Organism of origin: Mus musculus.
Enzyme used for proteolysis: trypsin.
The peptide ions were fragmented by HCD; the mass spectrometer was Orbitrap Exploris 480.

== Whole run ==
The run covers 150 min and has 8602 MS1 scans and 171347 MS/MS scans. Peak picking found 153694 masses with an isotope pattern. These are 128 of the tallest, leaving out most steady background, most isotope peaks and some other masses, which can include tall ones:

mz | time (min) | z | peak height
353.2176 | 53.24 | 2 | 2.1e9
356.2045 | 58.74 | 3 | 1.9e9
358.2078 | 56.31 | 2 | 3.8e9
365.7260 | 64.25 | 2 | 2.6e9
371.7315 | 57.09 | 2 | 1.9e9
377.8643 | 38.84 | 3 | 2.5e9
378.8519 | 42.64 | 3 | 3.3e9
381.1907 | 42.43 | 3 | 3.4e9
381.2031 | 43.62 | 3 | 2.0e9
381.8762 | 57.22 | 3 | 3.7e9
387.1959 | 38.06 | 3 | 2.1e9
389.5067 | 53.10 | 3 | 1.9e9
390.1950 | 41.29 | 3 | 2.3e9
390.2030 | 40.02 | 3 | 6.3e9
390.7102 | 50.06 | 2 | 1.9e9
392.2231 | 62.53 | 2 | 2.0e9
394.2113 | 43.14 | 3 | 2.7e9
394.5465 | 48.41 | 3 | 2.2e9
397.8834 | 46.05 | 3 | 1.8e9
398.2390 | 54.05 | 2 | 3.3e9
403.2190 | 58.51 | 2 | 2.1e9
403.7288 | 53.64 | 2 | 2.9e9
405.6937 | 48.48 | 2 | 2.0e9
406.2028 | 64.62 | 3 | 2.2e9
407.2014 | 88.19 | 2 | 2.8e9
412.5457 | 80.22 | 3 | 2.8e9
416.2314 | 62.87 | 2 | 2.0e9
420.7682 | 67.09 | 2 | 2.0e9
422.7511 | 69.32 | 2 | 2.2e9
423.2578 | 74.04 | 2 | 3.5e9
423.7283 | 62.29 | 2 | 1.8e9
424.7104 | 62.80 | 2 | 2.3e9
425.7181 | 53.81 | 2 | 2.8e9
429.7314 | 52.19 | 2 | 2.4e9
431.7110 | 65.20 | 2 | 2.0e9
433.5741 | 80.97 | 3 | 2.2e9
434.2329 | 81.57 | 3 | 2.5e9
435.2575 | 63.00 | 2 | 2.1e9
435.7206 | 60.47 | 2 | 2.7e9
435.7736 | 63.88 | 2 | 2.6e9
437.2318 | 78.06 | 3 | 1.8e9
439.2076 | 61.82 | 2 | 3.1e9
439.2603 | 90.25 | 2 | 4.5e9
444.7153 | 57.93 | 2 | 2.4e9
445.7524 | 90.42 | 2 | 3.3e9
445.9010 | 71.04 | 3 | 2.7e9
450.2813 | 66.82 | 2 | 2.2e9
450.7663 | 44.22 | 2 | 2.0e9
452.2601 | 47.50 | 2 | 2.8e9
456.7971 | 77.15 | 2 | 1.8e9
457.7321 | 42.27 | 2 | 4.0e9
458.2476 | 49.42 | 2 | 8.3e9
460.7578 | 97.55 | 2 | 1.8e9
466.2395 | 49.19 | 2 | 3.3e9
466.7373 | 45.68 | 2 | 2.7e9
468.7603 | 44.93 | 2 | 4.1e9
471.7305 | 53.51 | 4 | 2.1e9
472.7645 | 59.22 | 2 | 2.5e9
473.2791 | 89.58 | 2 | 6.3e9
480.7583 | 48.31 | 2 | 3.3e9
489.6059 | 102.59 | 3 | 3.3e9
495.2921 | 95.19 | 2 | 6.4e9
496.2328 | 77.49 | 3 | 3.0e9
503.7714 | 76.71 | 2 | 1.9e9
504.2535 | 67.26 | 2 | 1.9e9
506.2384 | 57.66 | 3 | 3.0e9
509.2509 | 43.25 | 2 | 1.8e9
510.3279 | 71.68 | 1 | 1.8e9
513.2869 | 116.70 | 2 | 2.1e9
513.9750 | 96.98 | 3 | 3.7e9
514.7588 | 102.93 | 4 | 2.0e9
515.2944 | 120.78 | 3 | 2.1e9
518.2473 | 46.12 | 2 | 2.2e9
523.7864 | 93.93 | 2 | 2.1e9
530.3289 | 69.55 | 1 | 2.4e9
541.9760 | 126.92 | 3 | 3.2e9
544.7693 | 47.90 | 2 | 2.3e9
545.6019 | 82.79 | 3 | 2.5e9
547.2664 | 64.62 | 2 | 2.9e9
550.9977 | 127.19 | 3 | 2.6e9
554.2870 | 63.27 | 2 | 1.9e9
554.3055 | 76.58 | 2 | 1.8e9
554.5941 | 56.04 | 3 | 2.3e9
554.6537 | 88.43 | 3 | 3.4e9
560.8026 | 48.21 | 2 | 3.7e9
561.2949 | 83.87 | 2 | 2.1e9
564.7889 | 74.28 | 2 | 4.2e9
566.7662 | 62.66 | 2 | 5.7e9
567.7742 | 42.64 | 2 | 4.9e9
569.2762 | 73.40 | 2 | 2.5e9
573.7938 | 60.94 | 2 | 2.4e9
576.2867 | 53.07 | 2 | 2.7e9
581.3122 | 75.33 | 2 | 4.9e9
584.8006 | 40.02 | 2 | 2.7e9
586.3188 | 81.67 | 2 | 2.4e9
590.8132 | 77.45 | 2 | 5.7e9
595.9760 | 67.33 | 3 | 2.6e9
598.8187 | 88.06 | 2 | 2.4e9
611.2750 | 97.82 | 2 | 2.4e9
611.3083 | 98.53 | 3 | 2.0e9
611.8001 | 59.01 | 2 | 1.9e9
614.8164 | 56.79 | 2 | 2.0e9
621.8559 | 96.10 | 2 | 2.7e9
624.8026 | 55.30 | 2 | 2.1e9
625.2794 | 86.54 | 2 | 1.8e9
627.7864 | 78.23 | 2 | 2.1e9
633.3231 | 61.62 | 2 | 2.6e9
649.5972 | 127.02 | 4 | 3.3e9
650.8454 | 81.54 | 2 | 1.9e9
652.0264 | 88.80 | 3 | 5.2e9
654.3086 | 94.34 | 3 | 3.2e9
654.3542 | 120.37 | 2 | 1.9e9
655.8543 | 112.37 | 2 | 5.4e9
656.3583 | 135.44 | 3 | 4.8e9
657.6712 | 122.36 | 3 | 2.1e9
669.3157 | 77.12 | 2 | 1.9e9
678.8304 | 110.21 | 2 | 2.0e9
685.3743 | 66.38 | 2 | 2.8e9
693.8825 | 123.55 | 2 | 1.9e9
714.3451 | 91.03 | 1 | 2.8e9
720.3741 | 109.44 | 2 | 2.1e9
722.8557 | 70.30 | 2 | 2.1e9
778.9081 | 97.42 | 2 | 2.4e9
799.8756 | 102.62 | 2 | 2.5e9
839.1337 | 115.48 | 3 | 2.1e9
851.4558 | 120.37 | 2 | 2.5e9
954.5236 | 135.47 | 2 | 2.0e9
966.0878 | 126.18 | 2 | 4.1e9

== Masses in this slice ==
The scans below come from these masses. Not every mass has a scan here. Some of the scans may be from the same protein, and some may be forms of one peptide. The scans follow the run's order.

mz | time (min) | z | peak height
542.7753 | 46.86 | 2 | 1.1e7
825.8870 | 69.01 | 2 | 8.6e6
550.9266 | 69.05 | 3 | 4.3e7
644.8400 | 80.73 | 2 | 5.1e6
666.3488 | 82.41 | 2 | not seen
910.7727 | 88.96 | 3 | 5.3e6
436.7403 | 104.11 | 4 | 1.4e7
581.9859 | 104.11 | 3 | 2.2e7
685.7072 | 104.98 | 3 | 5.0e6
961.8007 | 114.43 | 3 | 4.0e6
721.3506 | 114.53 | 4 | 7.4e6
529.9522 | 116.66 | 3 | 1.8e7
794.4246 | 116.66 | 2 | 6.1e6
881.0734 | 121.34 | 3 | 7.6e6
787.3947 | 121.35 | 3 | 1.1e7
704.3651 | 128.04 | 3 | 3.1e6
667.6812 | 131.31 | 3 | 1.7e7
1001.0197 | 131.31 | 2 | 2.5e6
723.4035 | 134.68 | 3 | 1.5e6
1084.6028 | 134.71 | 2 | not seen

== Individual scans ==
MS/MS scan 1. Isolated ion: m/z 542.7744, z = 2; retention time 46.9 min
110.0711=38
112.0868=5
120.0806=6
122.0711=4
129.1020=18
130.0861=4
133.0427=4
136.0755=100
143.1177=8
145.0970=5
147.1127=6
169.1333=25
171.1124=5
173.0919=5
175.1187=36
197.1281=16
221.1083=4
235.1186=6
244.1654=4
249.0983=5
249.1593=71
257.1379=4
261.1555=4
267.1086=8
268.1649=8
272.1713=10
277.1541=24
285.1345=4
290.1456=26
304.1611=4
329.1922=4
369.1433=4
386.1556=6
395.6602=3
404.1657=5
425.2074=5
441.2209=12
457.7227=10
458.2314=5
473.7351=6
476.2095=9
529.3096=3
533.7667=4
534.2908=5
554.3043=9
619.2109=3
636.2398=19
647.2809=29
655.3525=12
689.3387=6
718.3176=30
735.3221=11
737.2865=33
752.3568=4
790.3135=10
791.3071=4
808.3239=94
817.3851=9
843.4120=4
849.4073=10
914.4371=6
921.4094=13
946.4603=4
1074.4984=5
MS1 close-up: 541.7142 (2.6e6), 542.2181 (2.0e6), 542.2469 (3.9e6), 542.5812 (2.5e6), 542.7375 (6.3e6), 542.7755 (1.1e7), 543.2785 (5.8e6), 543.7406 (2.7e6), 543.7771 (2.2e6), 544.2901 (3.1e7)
Identified fragments: y1-H2O at 129.1020; y1-NH3 at 130.0861; imm. C(cam) at 133.0427; a2 at 143.1177; y1 at 147.1127; b2 at 171.1124; y2 at 261.1555; b3 at 268.1649; y8++ at 457.7227; precursor-H2O++ at 533.7667; y5 at 647.2809; y6 at 718.3176; y7 at 817.3851; y8 at 914.4371; b9-NH3 at 921.4094
Candidate: VAPVAPC(cam)ENK
Probability: 0.99
Source protein: UPF0688 protein C1orf174 homolog (Q80WR5)

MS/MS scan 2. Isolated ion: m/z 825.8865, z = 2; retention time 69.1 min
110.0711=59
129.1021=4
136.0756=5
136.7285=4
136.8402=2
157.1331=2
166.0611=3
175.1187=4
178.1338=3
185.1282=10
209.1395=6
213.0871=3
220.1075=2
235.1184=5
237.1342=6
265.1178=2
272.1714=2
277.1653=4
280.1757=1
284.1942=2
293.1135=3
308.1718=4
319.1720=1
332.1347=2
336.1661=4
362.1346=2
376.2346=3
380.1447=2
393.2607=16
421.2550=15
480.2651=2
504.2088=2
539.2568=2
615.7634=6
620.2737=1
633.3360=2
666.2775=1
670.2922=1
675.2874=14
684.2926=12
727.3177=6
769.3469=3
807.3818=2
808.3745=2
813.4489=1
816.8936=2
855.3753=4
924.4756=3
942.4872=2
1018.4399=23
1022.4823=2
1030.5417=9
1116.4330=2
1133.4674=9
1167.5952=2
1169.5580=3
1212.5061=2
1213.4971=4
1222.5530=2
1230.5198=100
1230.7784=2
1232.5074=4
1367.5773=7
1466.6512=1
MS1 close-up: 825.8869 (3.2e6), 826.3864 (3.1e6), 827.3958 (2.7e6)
Identified fragments: imm. H at 110.0711; imm. Y at 136.0756; a2 at 157.1331; y1 at 175.1187; b2 at 185.1282; int(VH-CO) at 209.1395; int(PD) at 213.0871; int(HP) at 235.1184; int(VH) at 237.1342; b3 at 284.1942; int(AVH) at 308.1718; y3 at 319.1720; a4 at 393.2607; b4 at 421.2550; int(PDYQ) at 504.2088; y5 at 539.2568; y11++ at 615.7634; b6 at 633.3360; y6 at 670.2922; y12-H2O++ at 675.2874; y12++ at 684.2926; y7 at 727.3177; y14++ at 769.3469; y8 at 855.3753; y9 at 1018.4399; y10-NH3 at 1116.4330; y10 at 1133.4674; y11-H2O at 1212.5061; y11-NH3 at 1213.4971; y11 at 1230.5198; y12 at 1367.5773; y13 at 1466.6512
Candidate: IAVHPDYQGMGYGSR
Probability: 0.99
Source protein: RNA cytidine acetyltransferase (Nat10, Q8K224)

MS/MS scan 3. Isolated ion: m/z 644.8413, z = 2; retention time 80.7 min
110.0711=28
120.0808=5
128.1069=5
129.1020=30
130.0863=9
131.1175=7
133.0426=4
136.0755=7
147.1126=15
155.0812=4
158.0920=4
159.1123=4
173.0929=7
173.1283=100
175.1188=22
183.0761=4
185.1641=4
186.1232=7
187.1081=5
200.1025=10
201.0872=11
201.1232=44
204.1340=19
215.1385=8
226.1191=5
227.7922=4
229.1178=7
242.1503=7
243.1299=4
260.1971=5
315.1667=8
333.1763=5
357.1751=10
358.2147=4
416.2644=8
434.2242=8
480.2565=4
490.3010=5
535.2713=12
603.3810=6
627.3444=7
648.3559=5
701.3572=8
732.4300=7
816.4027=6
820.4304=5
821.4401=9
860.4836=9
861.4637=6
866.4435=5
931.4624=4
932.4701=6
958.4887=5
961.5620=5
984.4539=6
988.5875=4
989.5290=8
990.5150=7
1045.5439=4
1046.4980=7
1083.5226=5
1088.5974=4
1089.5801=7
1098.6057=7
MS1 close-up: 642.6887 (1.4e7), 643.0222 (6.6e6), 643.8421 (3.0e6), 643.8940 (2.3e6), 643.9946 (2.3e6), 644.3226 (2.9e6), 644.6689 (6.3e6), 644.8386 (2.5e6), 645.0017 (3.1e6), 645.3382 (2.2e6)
Identified fragments: y1-H2O at 129.1020; y1-NH3 at 130.0863; y1 at 147.1126; a2 at 173.0929; b2-H2O at 183.0761; b2 at 201.0872; y2 at 260.1971; y6 at 732.4300; y7 at 860.4836; y8 at 989.5290; y9 at 1088.5974
Candidate: AEVEQQKDTLK
Probability: 0.90
Source protein: Cilia- and flagella-associated protein 58 (Cfap58, B2RW38)
Likely interfering peptide: TVVSGSC(cam)AAHSLLITTEGK (3+, m/z 644.33): b2 at 201.1232; y2 at 204.1340; y3 at 333.1763; y4 at 434.2242; y5 at 535.2713; y6 at 648.3559; y9 at 961.5620

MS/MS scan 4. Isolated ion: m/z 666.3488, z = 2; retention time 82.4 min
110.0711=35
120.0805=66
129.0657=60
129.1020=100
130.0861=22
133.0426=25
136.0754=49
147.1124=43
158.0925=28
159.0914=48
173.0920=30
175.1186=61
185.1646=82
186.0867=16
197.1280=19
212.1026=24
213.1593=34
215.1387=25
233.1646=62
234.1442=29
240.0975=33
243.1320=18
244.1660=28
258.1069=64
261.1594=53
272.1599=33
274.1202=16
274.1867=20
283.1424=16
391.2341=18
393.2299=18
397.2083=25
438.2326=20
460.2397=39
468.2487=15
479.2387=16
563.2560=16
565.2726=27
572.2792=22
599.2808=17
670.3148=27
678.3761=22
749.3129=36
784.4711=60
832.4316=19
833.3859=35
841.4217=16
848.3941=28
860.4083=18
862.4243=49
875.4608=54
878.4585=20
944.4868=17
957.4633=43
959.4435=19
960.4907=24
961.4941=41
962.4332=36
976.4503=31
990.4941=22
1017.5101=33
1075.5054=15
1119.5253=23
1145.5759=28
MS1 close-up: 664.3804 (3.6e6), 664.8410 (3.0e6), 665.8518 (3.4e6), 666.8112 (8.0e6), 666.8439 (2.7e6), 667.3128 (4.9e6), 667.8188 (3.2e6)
Identified fragments: imm. F at 120.0805; y1-H2O at 129.1020; y1-NH3 at 130.0861; y1 at 147.1124; a2 at 185.1646; b2 at 213.1593; y2 at 244.1660; y3 at 391.2341; y8++ at 438.2326; y8 at 875.4608; y9 at 990.4941; y10 at 1119.5253
Candidate: VLEDPSSNVFPK
Probability: 0.90
Source protein: Protein-associating with the carboxyl-terminal domain of ezrin (Scyl3, Q9DBQ7)

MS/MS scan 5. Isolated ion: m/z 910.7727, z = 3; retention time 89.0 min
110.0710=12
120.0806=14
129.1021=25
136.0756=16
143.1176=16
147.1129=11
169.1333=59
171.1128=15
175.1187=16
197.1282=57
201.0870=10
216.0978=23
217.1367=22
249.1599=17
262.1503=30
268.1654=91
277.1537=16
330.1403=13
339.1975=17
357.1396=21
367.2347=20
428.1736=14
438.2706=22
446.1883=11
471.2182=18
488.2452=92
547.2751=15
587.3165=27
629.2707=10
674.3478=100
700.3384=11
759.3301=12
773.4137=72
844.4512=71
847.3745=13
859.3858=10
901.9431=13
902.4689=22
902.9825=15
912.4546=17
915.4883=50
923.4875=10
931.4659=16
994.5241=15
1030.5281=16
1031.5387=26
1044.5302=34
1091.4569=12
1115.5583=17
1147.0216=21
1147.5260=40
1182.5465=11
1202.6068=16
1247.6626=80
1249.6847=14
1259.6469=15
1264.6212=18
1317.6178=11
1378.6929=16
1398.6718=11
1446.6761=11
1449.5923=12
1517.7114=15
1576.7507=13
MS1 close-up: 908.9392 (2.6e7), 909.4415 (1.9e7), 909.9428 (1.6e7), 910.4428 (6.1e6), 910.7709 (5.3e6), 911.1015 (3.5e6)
Identified fragments: imm. F at 120.0806; a2 at 143.1176; int(PV-CO) at 169.1333; b2 at 171.1128; y1 at 175.1187; int(PV) at 197.1282; int(AE) at 201.0870; y2 at 262.1503; b3 at 268.1654; b4 at 367.2347; b5 at 438.2706; y4-NH3 at 471.2182; y4 at 488.2452; y5 at 587.3165; int(PC(cam)ENK) at 629.2707; y6 at 674.3478; y7 at 773.4137; y8 at 844.4512; y9 at 915.4883; y10 at 1044.5302; y11 at 1115.5583; y21++ at 1147.0216; y21++ M+1 at 1147.5260; y22++ at 1182.5465; y12 at 1202.6068; y13 at 1317.6178; y14 at 1446.6761; y15 at 1517.7114
Candidate: VAPVAPC(cam)ENKFAEDSAEAAVSVPESR
Probability: 0.99
Source protein: UPF0688 protein C1orf174 homolog (Q80WR5)

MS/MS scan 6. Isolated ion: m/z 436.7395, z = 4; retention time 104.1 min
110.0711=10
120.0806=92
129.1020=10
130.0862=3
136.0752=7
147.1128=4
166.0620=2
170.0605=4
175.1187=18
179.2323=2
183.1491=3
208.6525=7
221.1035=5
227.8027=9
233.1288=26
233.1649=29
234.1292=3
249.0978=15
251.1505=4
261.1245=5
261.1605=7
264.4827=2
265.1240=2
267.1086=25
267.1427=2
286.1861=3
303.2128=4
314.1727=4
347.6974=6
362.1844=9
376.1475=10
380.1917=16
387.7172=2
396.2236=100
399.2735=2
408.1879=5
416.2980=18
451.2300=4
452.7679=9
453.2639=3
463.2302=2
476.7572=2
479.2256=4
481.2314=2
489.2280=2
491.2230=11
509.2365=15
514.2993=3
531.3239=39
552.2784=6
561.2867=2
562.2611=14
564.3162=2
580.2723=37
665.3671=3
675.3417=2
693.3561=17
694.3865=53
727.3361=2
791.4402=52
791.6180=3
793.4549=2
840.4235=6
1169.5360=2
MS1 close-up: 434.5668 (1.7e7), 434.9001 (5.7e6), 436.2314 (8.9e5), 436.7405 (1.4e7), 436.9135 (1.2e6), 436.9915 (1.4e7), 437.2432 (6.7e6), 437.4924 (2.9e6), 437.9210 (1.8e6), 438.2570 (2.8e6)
Identified fragments: imm. H at 110.0711; imm. F at 120.0806; imm. Y at 136.0752; y1 at 175.1187; y3++ at 208.6525; int(PY-CO) at 233.1288; int(LF-CO) at 233.1649; b2-H2O at 249.0978; int(HL) at 251.1505; int(PY) at 261.1245; int(LF) at 261.1605; y6+++ at 264.4827; b2 at 267.1086; y2-NH3 at 286.1861; y2 at 303.2128; int(LEA) at 314.1727; y5++ at 347.6974; b3-H2O at 362.1844; int(PYD) at 376.1475; b3 at 380.1917; y6++ at 396.2236; y3-NH3 at 399.2735; y3 at 416.2980; int(HLEA) at 451.2300; y7++ at 452.7679; b4-H2O at 491.2230; b4 at 509.2365; y4-NH3 at 514.2993; y4 at 531.3239; a5 at 552.2784; b5-H2O at 562.2611; b5 at 580.2723; b6-H2O at 675.3417; b6 at 693.3561; y5 at 694.3865; y6 at 791.4402; b7 at 840.4235
Candidate: EHLEALFLPYDLKR
Probability: 0.99
Source protein: RNA cytidine acetyltransferase (Nat10, Q8K224)

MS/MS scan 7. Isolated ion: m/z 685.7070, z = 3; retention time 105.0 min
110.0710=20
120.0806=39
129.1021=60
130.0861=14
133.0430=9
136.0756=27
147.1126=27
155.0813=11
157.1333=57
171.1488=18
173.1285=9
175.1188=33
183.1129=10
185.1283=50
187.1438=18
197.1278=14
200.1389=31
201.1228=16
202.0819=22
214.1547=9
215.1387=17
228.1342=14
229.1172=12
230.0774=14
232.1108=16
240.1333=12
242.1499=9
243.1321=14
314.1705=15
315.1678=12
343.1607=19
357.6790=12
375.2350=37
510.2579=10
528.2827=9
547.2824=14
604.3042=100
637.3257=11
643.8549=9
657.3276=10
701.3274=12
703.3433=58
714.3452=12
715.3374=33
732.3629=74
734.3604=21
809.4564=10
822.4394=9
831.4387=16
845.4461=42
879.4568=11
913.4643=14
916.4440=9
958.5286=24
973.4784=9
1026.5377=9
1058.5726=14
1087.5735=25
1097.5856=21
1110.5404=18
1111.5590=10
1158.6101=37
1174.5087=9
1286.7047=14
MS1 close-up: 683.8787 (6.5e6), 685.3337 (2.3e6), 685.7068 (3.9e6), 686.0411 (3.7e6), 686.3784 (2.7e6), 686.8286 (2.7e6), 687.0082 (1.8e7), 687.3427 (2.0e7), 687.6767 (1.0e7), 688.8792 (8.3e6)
Identified fragments: a2 at 157.1333; int(SL-CO) at 173.1285; y1 at 175.1188; int(SL-H2O) at 183.1129; b2 at 185.1283; int(KA) at 200.1389; int(SL) at 201.1228; int(DN-CO) at 202.0819; int(LQ-CO) at 214.1547; int(LE-CO) at 215.1387; int(NL) at 228.1342; int(ID) at 229.1172; int(DN) at 230.0774; int(LQ) at 242.1499; int(LE) at 243.1321; int(AEL) at 314.1705; int(IDN) at 343.1607; y7-H2O++ at 357.6790; y3 at 375.2350; b5-NH3 at 510.2579; y5 at 547.2824; y6 at 604.3042; y12++ at 643.8549; y7-H2O at 714.3452; y7-NH3 at 715.3374; y7 at 732.3629; y8 at 845.4461; y16++ at 879.4568; y9 at 958.5286; y10 at 1087.5735; b10 at 1097.5856; y11 at 1158.6101; y12 at 1286.7047
Candidate: LAIDNLEKAELLQGGDSLR
Probability: 0.99
Source protein: Vesicle transport protein SEC20 (Bnip1, Q6QD59)

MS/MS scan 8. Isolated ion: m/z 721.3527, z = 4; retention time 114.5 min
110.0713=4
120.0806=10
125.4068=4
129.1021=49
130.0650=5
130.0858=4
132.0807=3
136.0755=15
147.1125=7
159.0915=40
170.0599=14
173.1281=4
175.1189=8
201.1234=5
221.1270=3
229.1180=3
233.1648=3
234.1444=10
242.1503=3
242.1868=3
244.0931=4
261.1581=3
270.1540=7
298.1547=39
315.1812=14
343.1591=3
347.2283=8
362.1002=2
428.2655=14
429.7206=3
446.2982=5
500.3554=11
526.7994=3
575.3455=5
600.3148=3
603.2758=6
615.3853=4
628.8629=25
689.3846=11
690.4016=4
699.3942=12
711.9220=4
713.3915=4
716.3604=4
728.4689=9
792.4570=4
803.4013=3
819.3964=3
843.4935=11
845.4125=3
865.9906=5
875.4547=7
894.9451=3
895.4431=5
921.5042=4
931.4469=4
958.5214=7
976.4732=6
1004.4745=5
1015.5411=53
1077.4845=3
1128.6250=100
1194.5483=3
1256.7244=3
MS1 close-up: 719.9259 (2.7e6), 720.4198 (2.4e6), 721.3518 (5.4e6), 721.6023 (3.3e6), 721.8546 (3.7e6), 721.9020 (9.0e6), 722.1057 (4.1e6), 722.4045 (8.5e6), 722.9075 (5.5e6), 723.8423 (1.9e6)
Identified fragments: y1-H2O at 129.1021; y1-NH3 at 130.0858; imm. Y at 136.0755; y1 at 147.1125; imm. W at 159.0915; y2 at 234.1444; b2 at 242.1868; int(NEV) at 343.1591; y3 at 347.2283; int(DMD) at 362.1002; y7-NH3++ at 429.7206; y4 at 446.2982; y5 at 575.3455; b5 at 603.2758; y6 at 689.3846; b6 at 716.3604; b7 at 803.4013; y14++ at 845.4125; y7 at 875.4547; y15++ at 894.9451; y15++ M+1 at 895.4431; b8 at 931.4469; y16++ at 976.4732; b17++ at 1004.4745; b9-NH3 at 1077.4845
Candidate: LKDMDLSQYVIRGDDEEWNEVLSK
Probability: 0.99
Source protein: RNA cytidine acetyltransferase (Nat10, Q8K224)
Likely interfering peptide: WKLGDDIDLIVR (2+, m/z 721.90): y1 at 175.1189; b2 at 315.1812; b3 at 428.2655; y4 at 500.3554; b5 at 600.3148; y5 at 615.3853; y6 at 728.4689; y7 at 843.4935; y8 at 958.5214; y9 at 1015.5411; y10 at 1128.6250; y11 at 1256.7244

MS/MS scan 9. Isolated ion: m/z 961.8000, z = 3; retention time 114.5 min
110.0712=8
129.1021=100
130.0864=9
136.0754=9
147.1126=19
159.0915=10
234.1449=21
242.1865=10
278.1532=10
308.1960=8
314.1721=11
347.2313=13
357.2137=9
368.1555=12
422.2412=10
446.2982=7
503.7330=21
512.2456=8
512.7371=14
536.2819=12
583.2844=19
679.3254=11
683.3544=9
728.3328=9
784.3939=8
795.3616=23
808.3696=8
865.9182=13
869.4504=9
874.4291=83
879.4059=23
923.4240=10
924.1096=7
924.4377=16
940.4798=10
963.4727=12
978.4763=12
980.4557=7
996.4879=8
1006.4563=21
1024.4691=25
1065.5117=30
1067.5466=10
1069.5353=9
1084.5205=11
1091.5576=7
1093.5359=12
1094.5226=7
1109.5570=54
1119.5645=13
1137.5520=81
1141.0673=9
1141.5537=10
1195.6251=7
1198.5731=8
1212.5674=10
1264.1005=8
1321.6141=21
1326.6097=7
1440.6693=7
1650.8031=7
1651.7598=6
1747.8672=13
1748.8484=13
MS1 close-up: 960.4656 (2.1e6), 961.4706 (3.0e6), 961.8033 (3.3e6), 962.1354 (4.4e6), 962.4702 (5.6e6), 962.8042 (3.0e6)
Compared with scan 8, this peptide measures about 1.00 Da heavier. Recurring here: scan 8's b2, y1, y2, y3 and y4.
Identified fragments: y1-H2O at 129.1021; y1-NH3 at 130.0864; imm. Y at 136.0754; y1 at 147.1126; imm. W at 159.0915; y2 at 234.1449; b2 at 242.1865; y3 at 347.2313; b3 at 357.2137; y4 at 446.2982; y23+++ at 924.1096; y23+++ M+1 at 924.4377; y18++ at 1084.5205; b9 at 1094.5226; y19++ at 1141.0673; y20++ at 1198.5731; y21++ at 1264.1005; y22++ at 1321.6141
Candidate: LKDMDLSQYVIRGDDEEWN(deam)EVLSK
Probability: 0.70
Runners-up: another sequence or form - 0.30
Source protein: RNA cytidine acetyltransferase (Nat10, Q8K224), if the peptide is right

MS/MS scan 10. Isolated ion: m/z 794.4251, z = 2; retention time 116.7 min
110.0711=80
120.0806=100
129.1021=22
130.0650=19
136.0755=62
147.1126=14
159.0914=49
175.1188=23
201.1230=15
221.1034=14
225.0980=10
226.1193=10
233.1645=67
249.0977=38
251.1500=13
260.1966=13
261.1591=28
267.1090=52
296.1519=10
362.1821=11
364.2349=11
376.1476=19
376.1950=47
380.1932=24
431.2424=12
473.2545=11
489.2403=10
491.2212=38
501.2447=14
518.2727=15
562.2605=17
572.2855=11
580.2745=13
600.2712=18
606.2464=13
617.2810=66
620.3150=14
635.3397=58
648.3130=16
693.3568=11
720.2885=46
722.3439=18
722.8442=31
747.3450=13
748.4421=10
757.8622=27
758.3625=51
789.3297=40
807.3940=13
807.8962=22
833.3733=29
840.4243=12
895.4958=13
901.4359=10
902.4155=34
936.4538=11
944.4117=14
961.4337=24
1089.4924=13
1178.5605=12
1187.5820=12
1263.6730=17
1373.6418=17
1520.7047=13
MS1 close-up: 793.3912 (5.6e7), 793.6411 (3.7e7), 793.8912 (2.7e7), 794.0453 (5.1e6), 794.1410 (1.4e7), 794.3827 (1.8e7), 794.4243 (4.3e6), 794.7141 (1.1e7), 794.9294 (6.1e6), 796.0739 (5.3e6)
Relative to scan 6, the neutral mass is about 156.09 Da lighter. The peaks in common include that scan's b2, b3, b5, b6 and b7. Moved by the same mass: scan 6's y3 to 260.1966 (y2 here), y6 to 635.3397 (y5 here).
Identified fragments: imm. H at 110.0711; imm. F at 120.0806; y1-H2O at 129.1021; imm. Y at 136.0755; y1 at 147.1126; b2-H2O at 249.0977; y2 at 260.1966; b2 at 267.1090; b3-H2O at 362.1821; int(PYD) at 376.1476; b3 at 380.1932; b4-H2O at 491.2212; b5-H2O at 562.2605; b5 at 580.2745; y5 at 635.3397; b6 at 693.3568; b7 at 840.4243; y7 at 895.4958
Candidate: EHLEALFLPYDLK
Probability: 0.99
Source protein: RNA cytidine acetyltransferase (Nat10, Q8K224)
Likely interfering peptide: IFFSDIHFGNIQQINDDGSGR (3+, m/z 794.05): y1 at 175.1188; b2 at 261.1591; y4 at 376.1950; y6 at 606.2464; y7 at 720.2885; y8 at 833.3733; y9 at 961.4337; y10 at 1089.4924; b10 at 1178.5605; y13 at 1373.6418; y14 at 1520.7047

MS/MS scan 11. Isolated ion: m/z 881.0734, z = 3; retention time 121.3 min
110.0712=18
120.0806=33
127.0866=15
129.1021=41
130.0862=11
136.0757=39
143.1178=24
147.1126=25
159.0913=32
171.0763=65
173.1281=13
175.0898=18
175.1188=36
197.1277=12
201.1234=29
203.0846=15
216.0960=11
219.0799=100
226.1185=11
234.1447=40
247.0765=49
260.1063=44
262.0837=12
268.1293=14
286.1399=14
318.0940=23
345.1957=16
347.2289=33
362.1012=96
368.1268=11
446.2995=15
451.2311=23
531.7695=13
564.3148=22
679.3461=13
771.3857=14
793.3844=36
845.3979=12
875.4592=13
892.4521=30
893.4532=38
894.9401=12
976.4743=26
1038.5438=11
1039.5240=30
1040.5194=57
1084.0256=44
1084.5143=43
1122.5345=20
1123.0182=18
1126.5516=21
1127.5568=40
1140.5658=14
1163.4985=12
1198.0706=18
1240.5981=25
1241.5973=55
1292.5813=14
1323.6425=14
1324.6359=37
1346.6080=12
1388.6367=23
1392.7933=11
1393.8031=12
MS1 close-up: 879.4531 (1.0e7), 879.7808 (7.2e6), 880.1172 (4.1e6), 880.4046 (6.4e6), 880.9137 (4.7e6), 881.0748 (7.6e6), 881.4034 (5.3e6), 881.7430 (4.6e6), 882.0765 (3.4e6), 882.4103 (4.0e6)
Relative to scan 8, this peptide measures about 241.18 Da lighter. Shared peaks include that scan's y1, y2, y3, y4, y7, y14++, y15++ and y16++. Shifted by that mass: that scan's b5 to 362.1012 (b3 here).
Identified fragments: y1-H2O at 129.1021; y1-NH3 at 130.0862; imm. Y at 136.0757; y1 at 147.1126; imm. W at 159.0913; a2 at 219.0799; y2 at 234.1447; b2 at 247.0765; y6++ at 345.1957; y3 at 347.2289; b3 at 362.1012; y4 at 446.2995; y14++ at 845.3979; y7 at 875.4592; y15++ at 894.9401; y16++ at 976.4743; y17++ at 1040.5194; y18++ at 1084.0256; y19++ at 1140.5658; y20++ at 1198.0706
Candidate: DMDLSQYVIRGDDEEWNEVLSK
Probability: 0.99
Source protein: RNA cytidine acetyltransferase (Nat10, Q8K224)

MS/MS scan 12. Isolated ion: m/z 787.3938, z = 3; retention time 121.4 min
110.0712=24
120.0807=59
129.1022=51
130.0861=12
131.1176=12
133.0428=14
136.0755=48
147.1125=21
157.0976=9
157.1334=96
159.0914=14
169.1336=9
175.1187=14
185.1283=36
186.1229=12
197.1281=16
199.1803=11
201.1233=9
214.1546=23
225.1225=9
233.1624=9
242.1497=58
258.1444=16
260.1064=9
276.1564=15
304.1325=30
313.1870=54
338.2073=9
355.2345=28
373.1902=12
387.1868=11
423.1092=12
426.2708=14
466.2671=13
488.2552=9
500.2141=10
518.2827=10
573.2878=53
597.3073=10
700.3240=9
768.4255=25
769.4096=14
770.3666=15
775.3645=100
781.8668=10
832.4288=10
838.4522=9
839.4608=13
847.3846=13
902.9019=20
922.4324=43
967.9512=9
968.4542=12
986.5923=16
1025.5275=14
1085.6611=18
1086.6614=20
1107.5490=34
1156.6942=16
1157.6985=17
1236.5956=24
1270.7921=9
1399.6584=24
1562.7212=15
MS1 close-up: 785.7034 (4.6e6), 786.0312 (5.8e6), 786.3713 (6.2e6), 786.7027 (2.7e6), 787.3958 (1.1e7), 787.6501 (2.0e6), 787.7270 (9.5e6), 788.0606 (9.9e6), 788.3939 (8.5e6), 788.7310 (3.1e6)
Identified fragments: imm. F at 120.0807; y1-H2O at 129.1022; y1-NH3 at 130.0861; imm. C(cam) at 133.0428; imm. Y at 136.0755; y1 at 147.1125; a2 at 157.1334; b2 at 185.1283; int(GK) at 186.1229; int(LQ-CO) at 214.1546; int(LQ) at 242.1497; y2-H2O at 258.1444; int(QM) at 260.1064; y2 at 276.1564; b3 at 313.1870; int(LQL) at 355.2345; int(LQM) at 373.1902; y3-H2O at 387.1868; b4 at 426.2708; int(PC(cam)LE) at 500.2141; y4 at 518.2827; y11++ at 700.3240; y6 at 775.3645; y12++ at 781.8668; y13++ at 847.3846; y14-NH3++ at 902.9019; y7 at 922.4324; y15++ at 967.9512; y15++ M+1 at 968.4542; y9 at 1107.5490; y10 at 1236.5956; y11 at 1399.6584; y12 at 1562.7212
Candidate: ALQLLQMYYEGKFPC(cam)LEEK
Probability: 0.99
Source protein: RNA cytidine acetyltransferase (Nat10, Q8K224)

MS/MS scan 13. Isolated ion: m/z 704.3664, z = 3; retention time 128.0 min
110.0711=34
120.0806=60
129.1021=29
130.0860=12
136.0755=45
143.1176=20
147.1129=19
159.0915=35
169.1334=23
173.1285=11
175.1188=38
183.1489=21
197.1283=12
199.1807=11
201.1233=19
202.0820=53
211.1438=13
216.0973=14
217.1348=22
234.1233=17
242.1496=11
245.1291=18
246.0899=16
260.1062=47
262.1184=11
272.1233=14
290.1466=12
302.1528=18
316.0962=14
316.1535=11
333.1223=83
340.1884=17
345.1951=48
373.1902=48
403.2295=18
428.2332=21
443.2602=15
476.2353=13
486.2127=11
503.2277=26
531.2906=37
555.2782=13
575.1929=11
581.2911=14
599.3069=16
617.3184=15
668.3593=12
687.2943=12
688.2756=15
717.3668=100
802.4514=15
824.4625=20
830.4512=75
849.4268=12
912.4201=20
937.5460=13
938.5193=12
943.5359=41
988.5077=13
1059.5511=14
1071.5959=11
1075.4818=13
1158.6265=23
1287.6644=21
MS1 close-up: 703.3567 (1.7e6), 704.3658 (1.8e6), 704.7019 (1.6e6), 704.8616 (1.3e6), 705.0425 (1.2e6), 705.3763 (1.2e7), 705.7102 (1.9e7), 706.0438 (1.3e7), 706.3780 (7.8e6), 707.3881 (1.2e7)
Identified fragments: imm. H at 110.0711; imm. F at 120.0806; y1-H2O at 129.1021; y1-NH3 at 130.0860; imm. Y at 136.0755; y1 at 147.1129; a2 at 234.1233; b2 at 262.1184; y7 at 824.4625; b8 at 912.4201; y8 at 937.5460; b9 at 1075.4818
Candidate: NFVHEAVDYVIGHLIQEK
Probability: 0.90
Source protein: E3 ubiquitin-protein ligase TTC3 (Ttc3, O88196)

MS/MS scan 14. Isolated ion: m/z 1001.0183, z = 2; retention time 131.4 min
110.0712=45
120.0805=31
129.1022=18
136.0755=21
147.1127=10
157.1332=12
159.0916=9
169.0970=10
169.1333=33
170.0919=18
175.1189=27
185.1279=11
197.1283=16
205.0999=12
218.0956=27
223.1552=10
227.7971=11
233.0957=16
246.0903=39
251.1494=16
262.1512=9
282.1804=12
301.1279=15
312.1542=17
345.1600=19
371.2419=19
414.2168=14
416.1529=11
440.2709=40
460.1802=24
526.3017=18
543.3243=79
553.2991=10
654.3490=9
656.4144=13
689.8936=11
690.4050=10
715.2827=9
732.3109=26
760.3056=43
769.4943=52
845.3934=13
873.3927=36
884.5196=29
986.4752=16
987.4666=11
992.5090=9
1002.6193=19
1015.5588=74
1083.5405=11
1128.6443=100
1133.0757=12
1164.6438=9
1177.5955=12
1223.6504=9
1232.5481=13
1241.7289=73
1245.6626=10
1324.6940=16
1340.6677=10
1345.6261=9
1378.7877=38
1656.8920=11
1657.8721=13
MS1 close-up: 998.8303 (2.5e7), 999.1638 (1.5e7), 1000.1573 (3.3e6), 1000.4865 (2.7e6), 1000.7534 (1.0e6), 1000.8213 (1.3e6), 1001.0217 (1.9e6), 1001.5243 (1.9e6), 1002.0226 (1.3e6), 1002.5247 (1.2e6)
Identified fragments: imm. H at 110.0712; imm. Y at 136.0755; int(AI-CO) at 157.1332; int(PA) at 169.0970; y1 at 175.1189; int(AI) at 185.1279; a2 at 218.0956; int(HL-CO) at 223.1552; b2 at 246.0903; int(HL) at 251.1494; y2 at 262.1512; int(IPA) at 282.1804; int(YH) at 301.1279; b3 at 345.1600; int(YHL) at 414.2168; int(DYH) at 416.1529; y5-NH3 at 526.3017; y5 at 543.3243; y6 at 656.4144; y12++ at 689.8936; a6 at 732.3109; b6 at 760.3056; y7 at 769.4943; a7 at 845.3934; b7 at 873.3927; y8 at 884.5196; b8 at 986.4752; precursor-NH3++ at 992.5090; y9 at 1015.5588; y10 at 1128.6443; b10 at 1232.5481; y11 at 1241.7289; b11 at 1345.6261; y12 at 1378.7877; y14 at 1656.8920
Candidate: NMVDYHLIMDLIPAISR
Probability: 0.99
Source protein: RNA cytidine acetyltransferase (Nat10, Q8K224)

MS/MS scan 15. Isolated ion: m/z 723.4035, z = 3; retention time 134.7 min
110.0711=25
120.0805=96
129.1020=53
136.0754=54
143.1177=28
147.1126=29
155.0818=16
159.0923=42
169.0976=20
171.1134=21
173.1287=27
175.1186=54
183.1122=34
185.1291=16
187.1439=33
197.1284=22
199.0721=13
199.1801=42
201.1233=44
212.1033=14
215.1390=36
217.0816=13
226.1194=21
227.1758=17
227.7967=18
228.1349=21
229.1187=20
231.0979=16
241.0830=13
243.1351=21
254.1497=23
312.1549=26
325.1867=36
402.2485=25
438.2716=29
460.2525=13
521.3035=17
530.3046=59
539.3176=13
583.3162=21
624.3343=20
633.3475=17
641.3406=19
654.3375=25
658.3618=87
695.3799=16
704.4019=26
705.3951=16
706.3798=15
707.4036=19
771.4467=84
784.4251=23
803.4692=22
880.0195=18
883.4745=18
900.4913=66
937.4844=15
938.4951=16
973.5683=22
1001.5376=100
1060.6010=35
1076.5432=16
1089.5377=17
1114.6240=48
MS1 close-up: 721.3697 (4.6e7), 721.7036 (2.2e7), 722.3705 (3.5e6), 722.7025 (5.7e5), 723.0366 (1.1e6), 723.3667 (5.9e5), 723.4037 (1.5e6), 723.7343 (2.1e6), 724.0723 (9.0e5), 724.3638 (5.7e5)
Identified fragments: a2 at 173.1287; y1 at 175.1186; b2-H2O at 183.1122; b2 at 201.1233; int(GVA) at 228.1349; int(PGV) at 254.1497; b3-H2O at 312.1549; int(PGVA) at 325.1867; y3 at 402.2485; int(PGVAL) at 438.2716; y4 at 530.3046; int(PGVALT) at 539.3176; b6 at 583.3162; y5-NH3 at 641.3406; b7 at 654.3375; y5 at 658.3618; y6 at 771.4467; y7-NH3 at 883.4745; y7 at 900.4913; y8 at 1001.5376; y9 at 1114.6240
Candidate: ISEPGVALTSVLTELQQNLR
Probability: 0.99
Source protein: AP-4 complex subunit epsilon-1 (Ap4e1, Q80V94)

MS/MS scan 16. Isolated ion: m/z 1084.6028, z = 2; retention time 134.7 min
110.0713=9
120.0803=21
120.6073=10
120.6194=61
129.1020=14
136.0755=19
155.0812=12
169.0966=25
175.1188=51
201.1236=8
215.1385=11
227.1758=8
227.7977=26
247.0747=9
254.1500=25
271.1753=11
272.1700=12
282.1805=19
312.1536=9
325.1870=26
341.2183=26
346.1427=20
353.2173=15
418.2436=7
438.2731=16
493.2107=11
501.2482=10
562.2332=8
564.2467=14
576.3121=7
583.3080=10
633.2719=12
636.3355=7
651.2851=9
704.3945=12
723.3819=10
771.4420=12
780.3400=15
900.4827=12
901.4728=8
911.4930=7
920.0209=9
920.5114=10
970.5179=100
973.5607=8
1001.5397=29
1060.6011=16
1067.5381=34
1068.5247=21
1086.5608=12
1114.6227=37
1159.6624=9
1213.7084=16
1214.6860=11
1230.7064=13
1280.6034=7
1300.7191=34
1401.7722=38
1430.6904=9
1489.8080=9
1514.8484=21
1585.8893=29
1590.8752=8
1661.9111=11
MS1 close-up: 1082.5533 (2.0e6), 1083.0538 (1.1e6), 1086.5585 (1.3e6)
Same neutral mass as scan 15, in a different charge state and at about the same time. The peaks in common include scan 15's b2, b6, y1, y6, y7, y8 and y9.
Identified fragments: y1 at 175.1188; b2 at 201.1236; int(PGV) at 254.1500; y2-NH3 at 271.1753; b3-H2O at 312.1536; int(PGVA) at 325.1870; int(GVAL) at 341.2183; int(PGVAL) at 438.2731; b6 at 583.3080; b7-H2O at 636.3355; y6 at 771.4420; y7 at 900.4827; y17++ at 920.0209; y8 at 1001.5397; y9 at 1114.6227; y11 at 1300.7191; y12 at 1401.7722; y13 at 1514.8484; y14 at 1585.8893
Candidate: ISEPGVALTSVLTELQQNLR
Probability: 0.99
Source protein: AP-4 complex subunit epsilon-1 (Ap4e1, Q80V94)
Likely interfering peptide: IIPAIATSTAAVSGLVALEMIK (2+, m/z 1085.13): b2 at 227.1758; y10 at 1060.6011; y12 at 1230.7064; y16 at 1590.8752; y17 at 1661.9111

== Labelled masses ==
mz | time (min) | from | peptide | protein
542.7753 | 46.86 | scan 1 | VAPVAPC(cam)ENK | UPF0688 protein C1orf174 homolog (Q80WR5)
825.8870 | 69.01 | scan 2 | IAVHPDYQGMGYGSR | Nat10
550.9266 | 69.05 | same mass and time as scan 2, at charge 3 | IAVHPDYQGMGYGSR | Nat10
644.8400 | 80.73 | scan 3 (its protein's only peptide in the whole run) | AEVEQQKDTLK | Cfap58 (rests on one peptide)
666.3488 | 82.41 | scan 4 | VLEDPSSNVFPK | Scyl3
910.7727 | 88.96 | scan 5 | VAPVAPC(cam)ENKFAEDSAEAAVSVPESR | UPF0688 protein C1orf174 homolog (Q80WR5)
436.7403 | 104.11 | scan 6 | EHLEALFLPYDLKR | Nat10
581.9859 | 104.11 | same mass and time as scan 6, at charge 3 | EHLEALFLPYDLKR | Nat10
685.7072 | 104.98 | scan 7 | LAIDNLEKAELLQGGDSLR | Bnip1
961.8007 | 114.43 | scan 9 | LKDMDLSQYVIRGDDEEWN(deam)EVLSK (uncertain) | Nat10, if the peptide is right
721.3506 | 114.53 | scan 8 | LKDMDLSQYVIRGDDEEWNEVLSK | Nat10
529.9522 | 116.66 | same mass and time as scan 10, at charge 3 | EHLEALFLPYDLK | Nat10
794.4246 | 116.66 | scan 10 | EHLEALFLPYDLK | Nat10
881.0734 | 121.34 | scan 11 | DMDLSQYVIRGDDEEWNEVLSK | Nat10
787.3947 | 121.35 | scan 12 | ALQLLQMYYEGKFPC(cam)LEEK | Nat10
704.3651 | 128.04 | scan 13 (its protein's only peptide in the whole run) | NFVHEAVDYVIGHLIQEK | Ttc3 (rests on one peptide)
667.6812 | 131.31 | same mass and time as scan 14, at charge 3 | NMVDYHLIMDLIPAISR | Nat10
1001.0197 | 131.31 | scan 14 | NMVDYHLIMDLIPAISR | Nat10
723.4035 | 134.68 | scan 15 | ISEPGVALTSVLTELQQNLR | Ap4e1
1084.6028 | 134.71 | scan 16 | ISEPGVALTSVLTELQQNLR | Ap4e1

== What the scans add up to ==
- Scans 1 and 5: 2 peptides of UPF0688 protein C1orf174 homolog (Q80WR5). These scans cover residues 86-111 of its 230 residues.
- Scans 2, 6, 8, 10, 11, 12 and 14: 7 peptides of RNA cytidine acetyltransferase (Nat10, Q8K224). These scans cover residues 629-662, 811-824, 831-847 and 955-978 of its 1024 residues. Scan 9 may belong here too.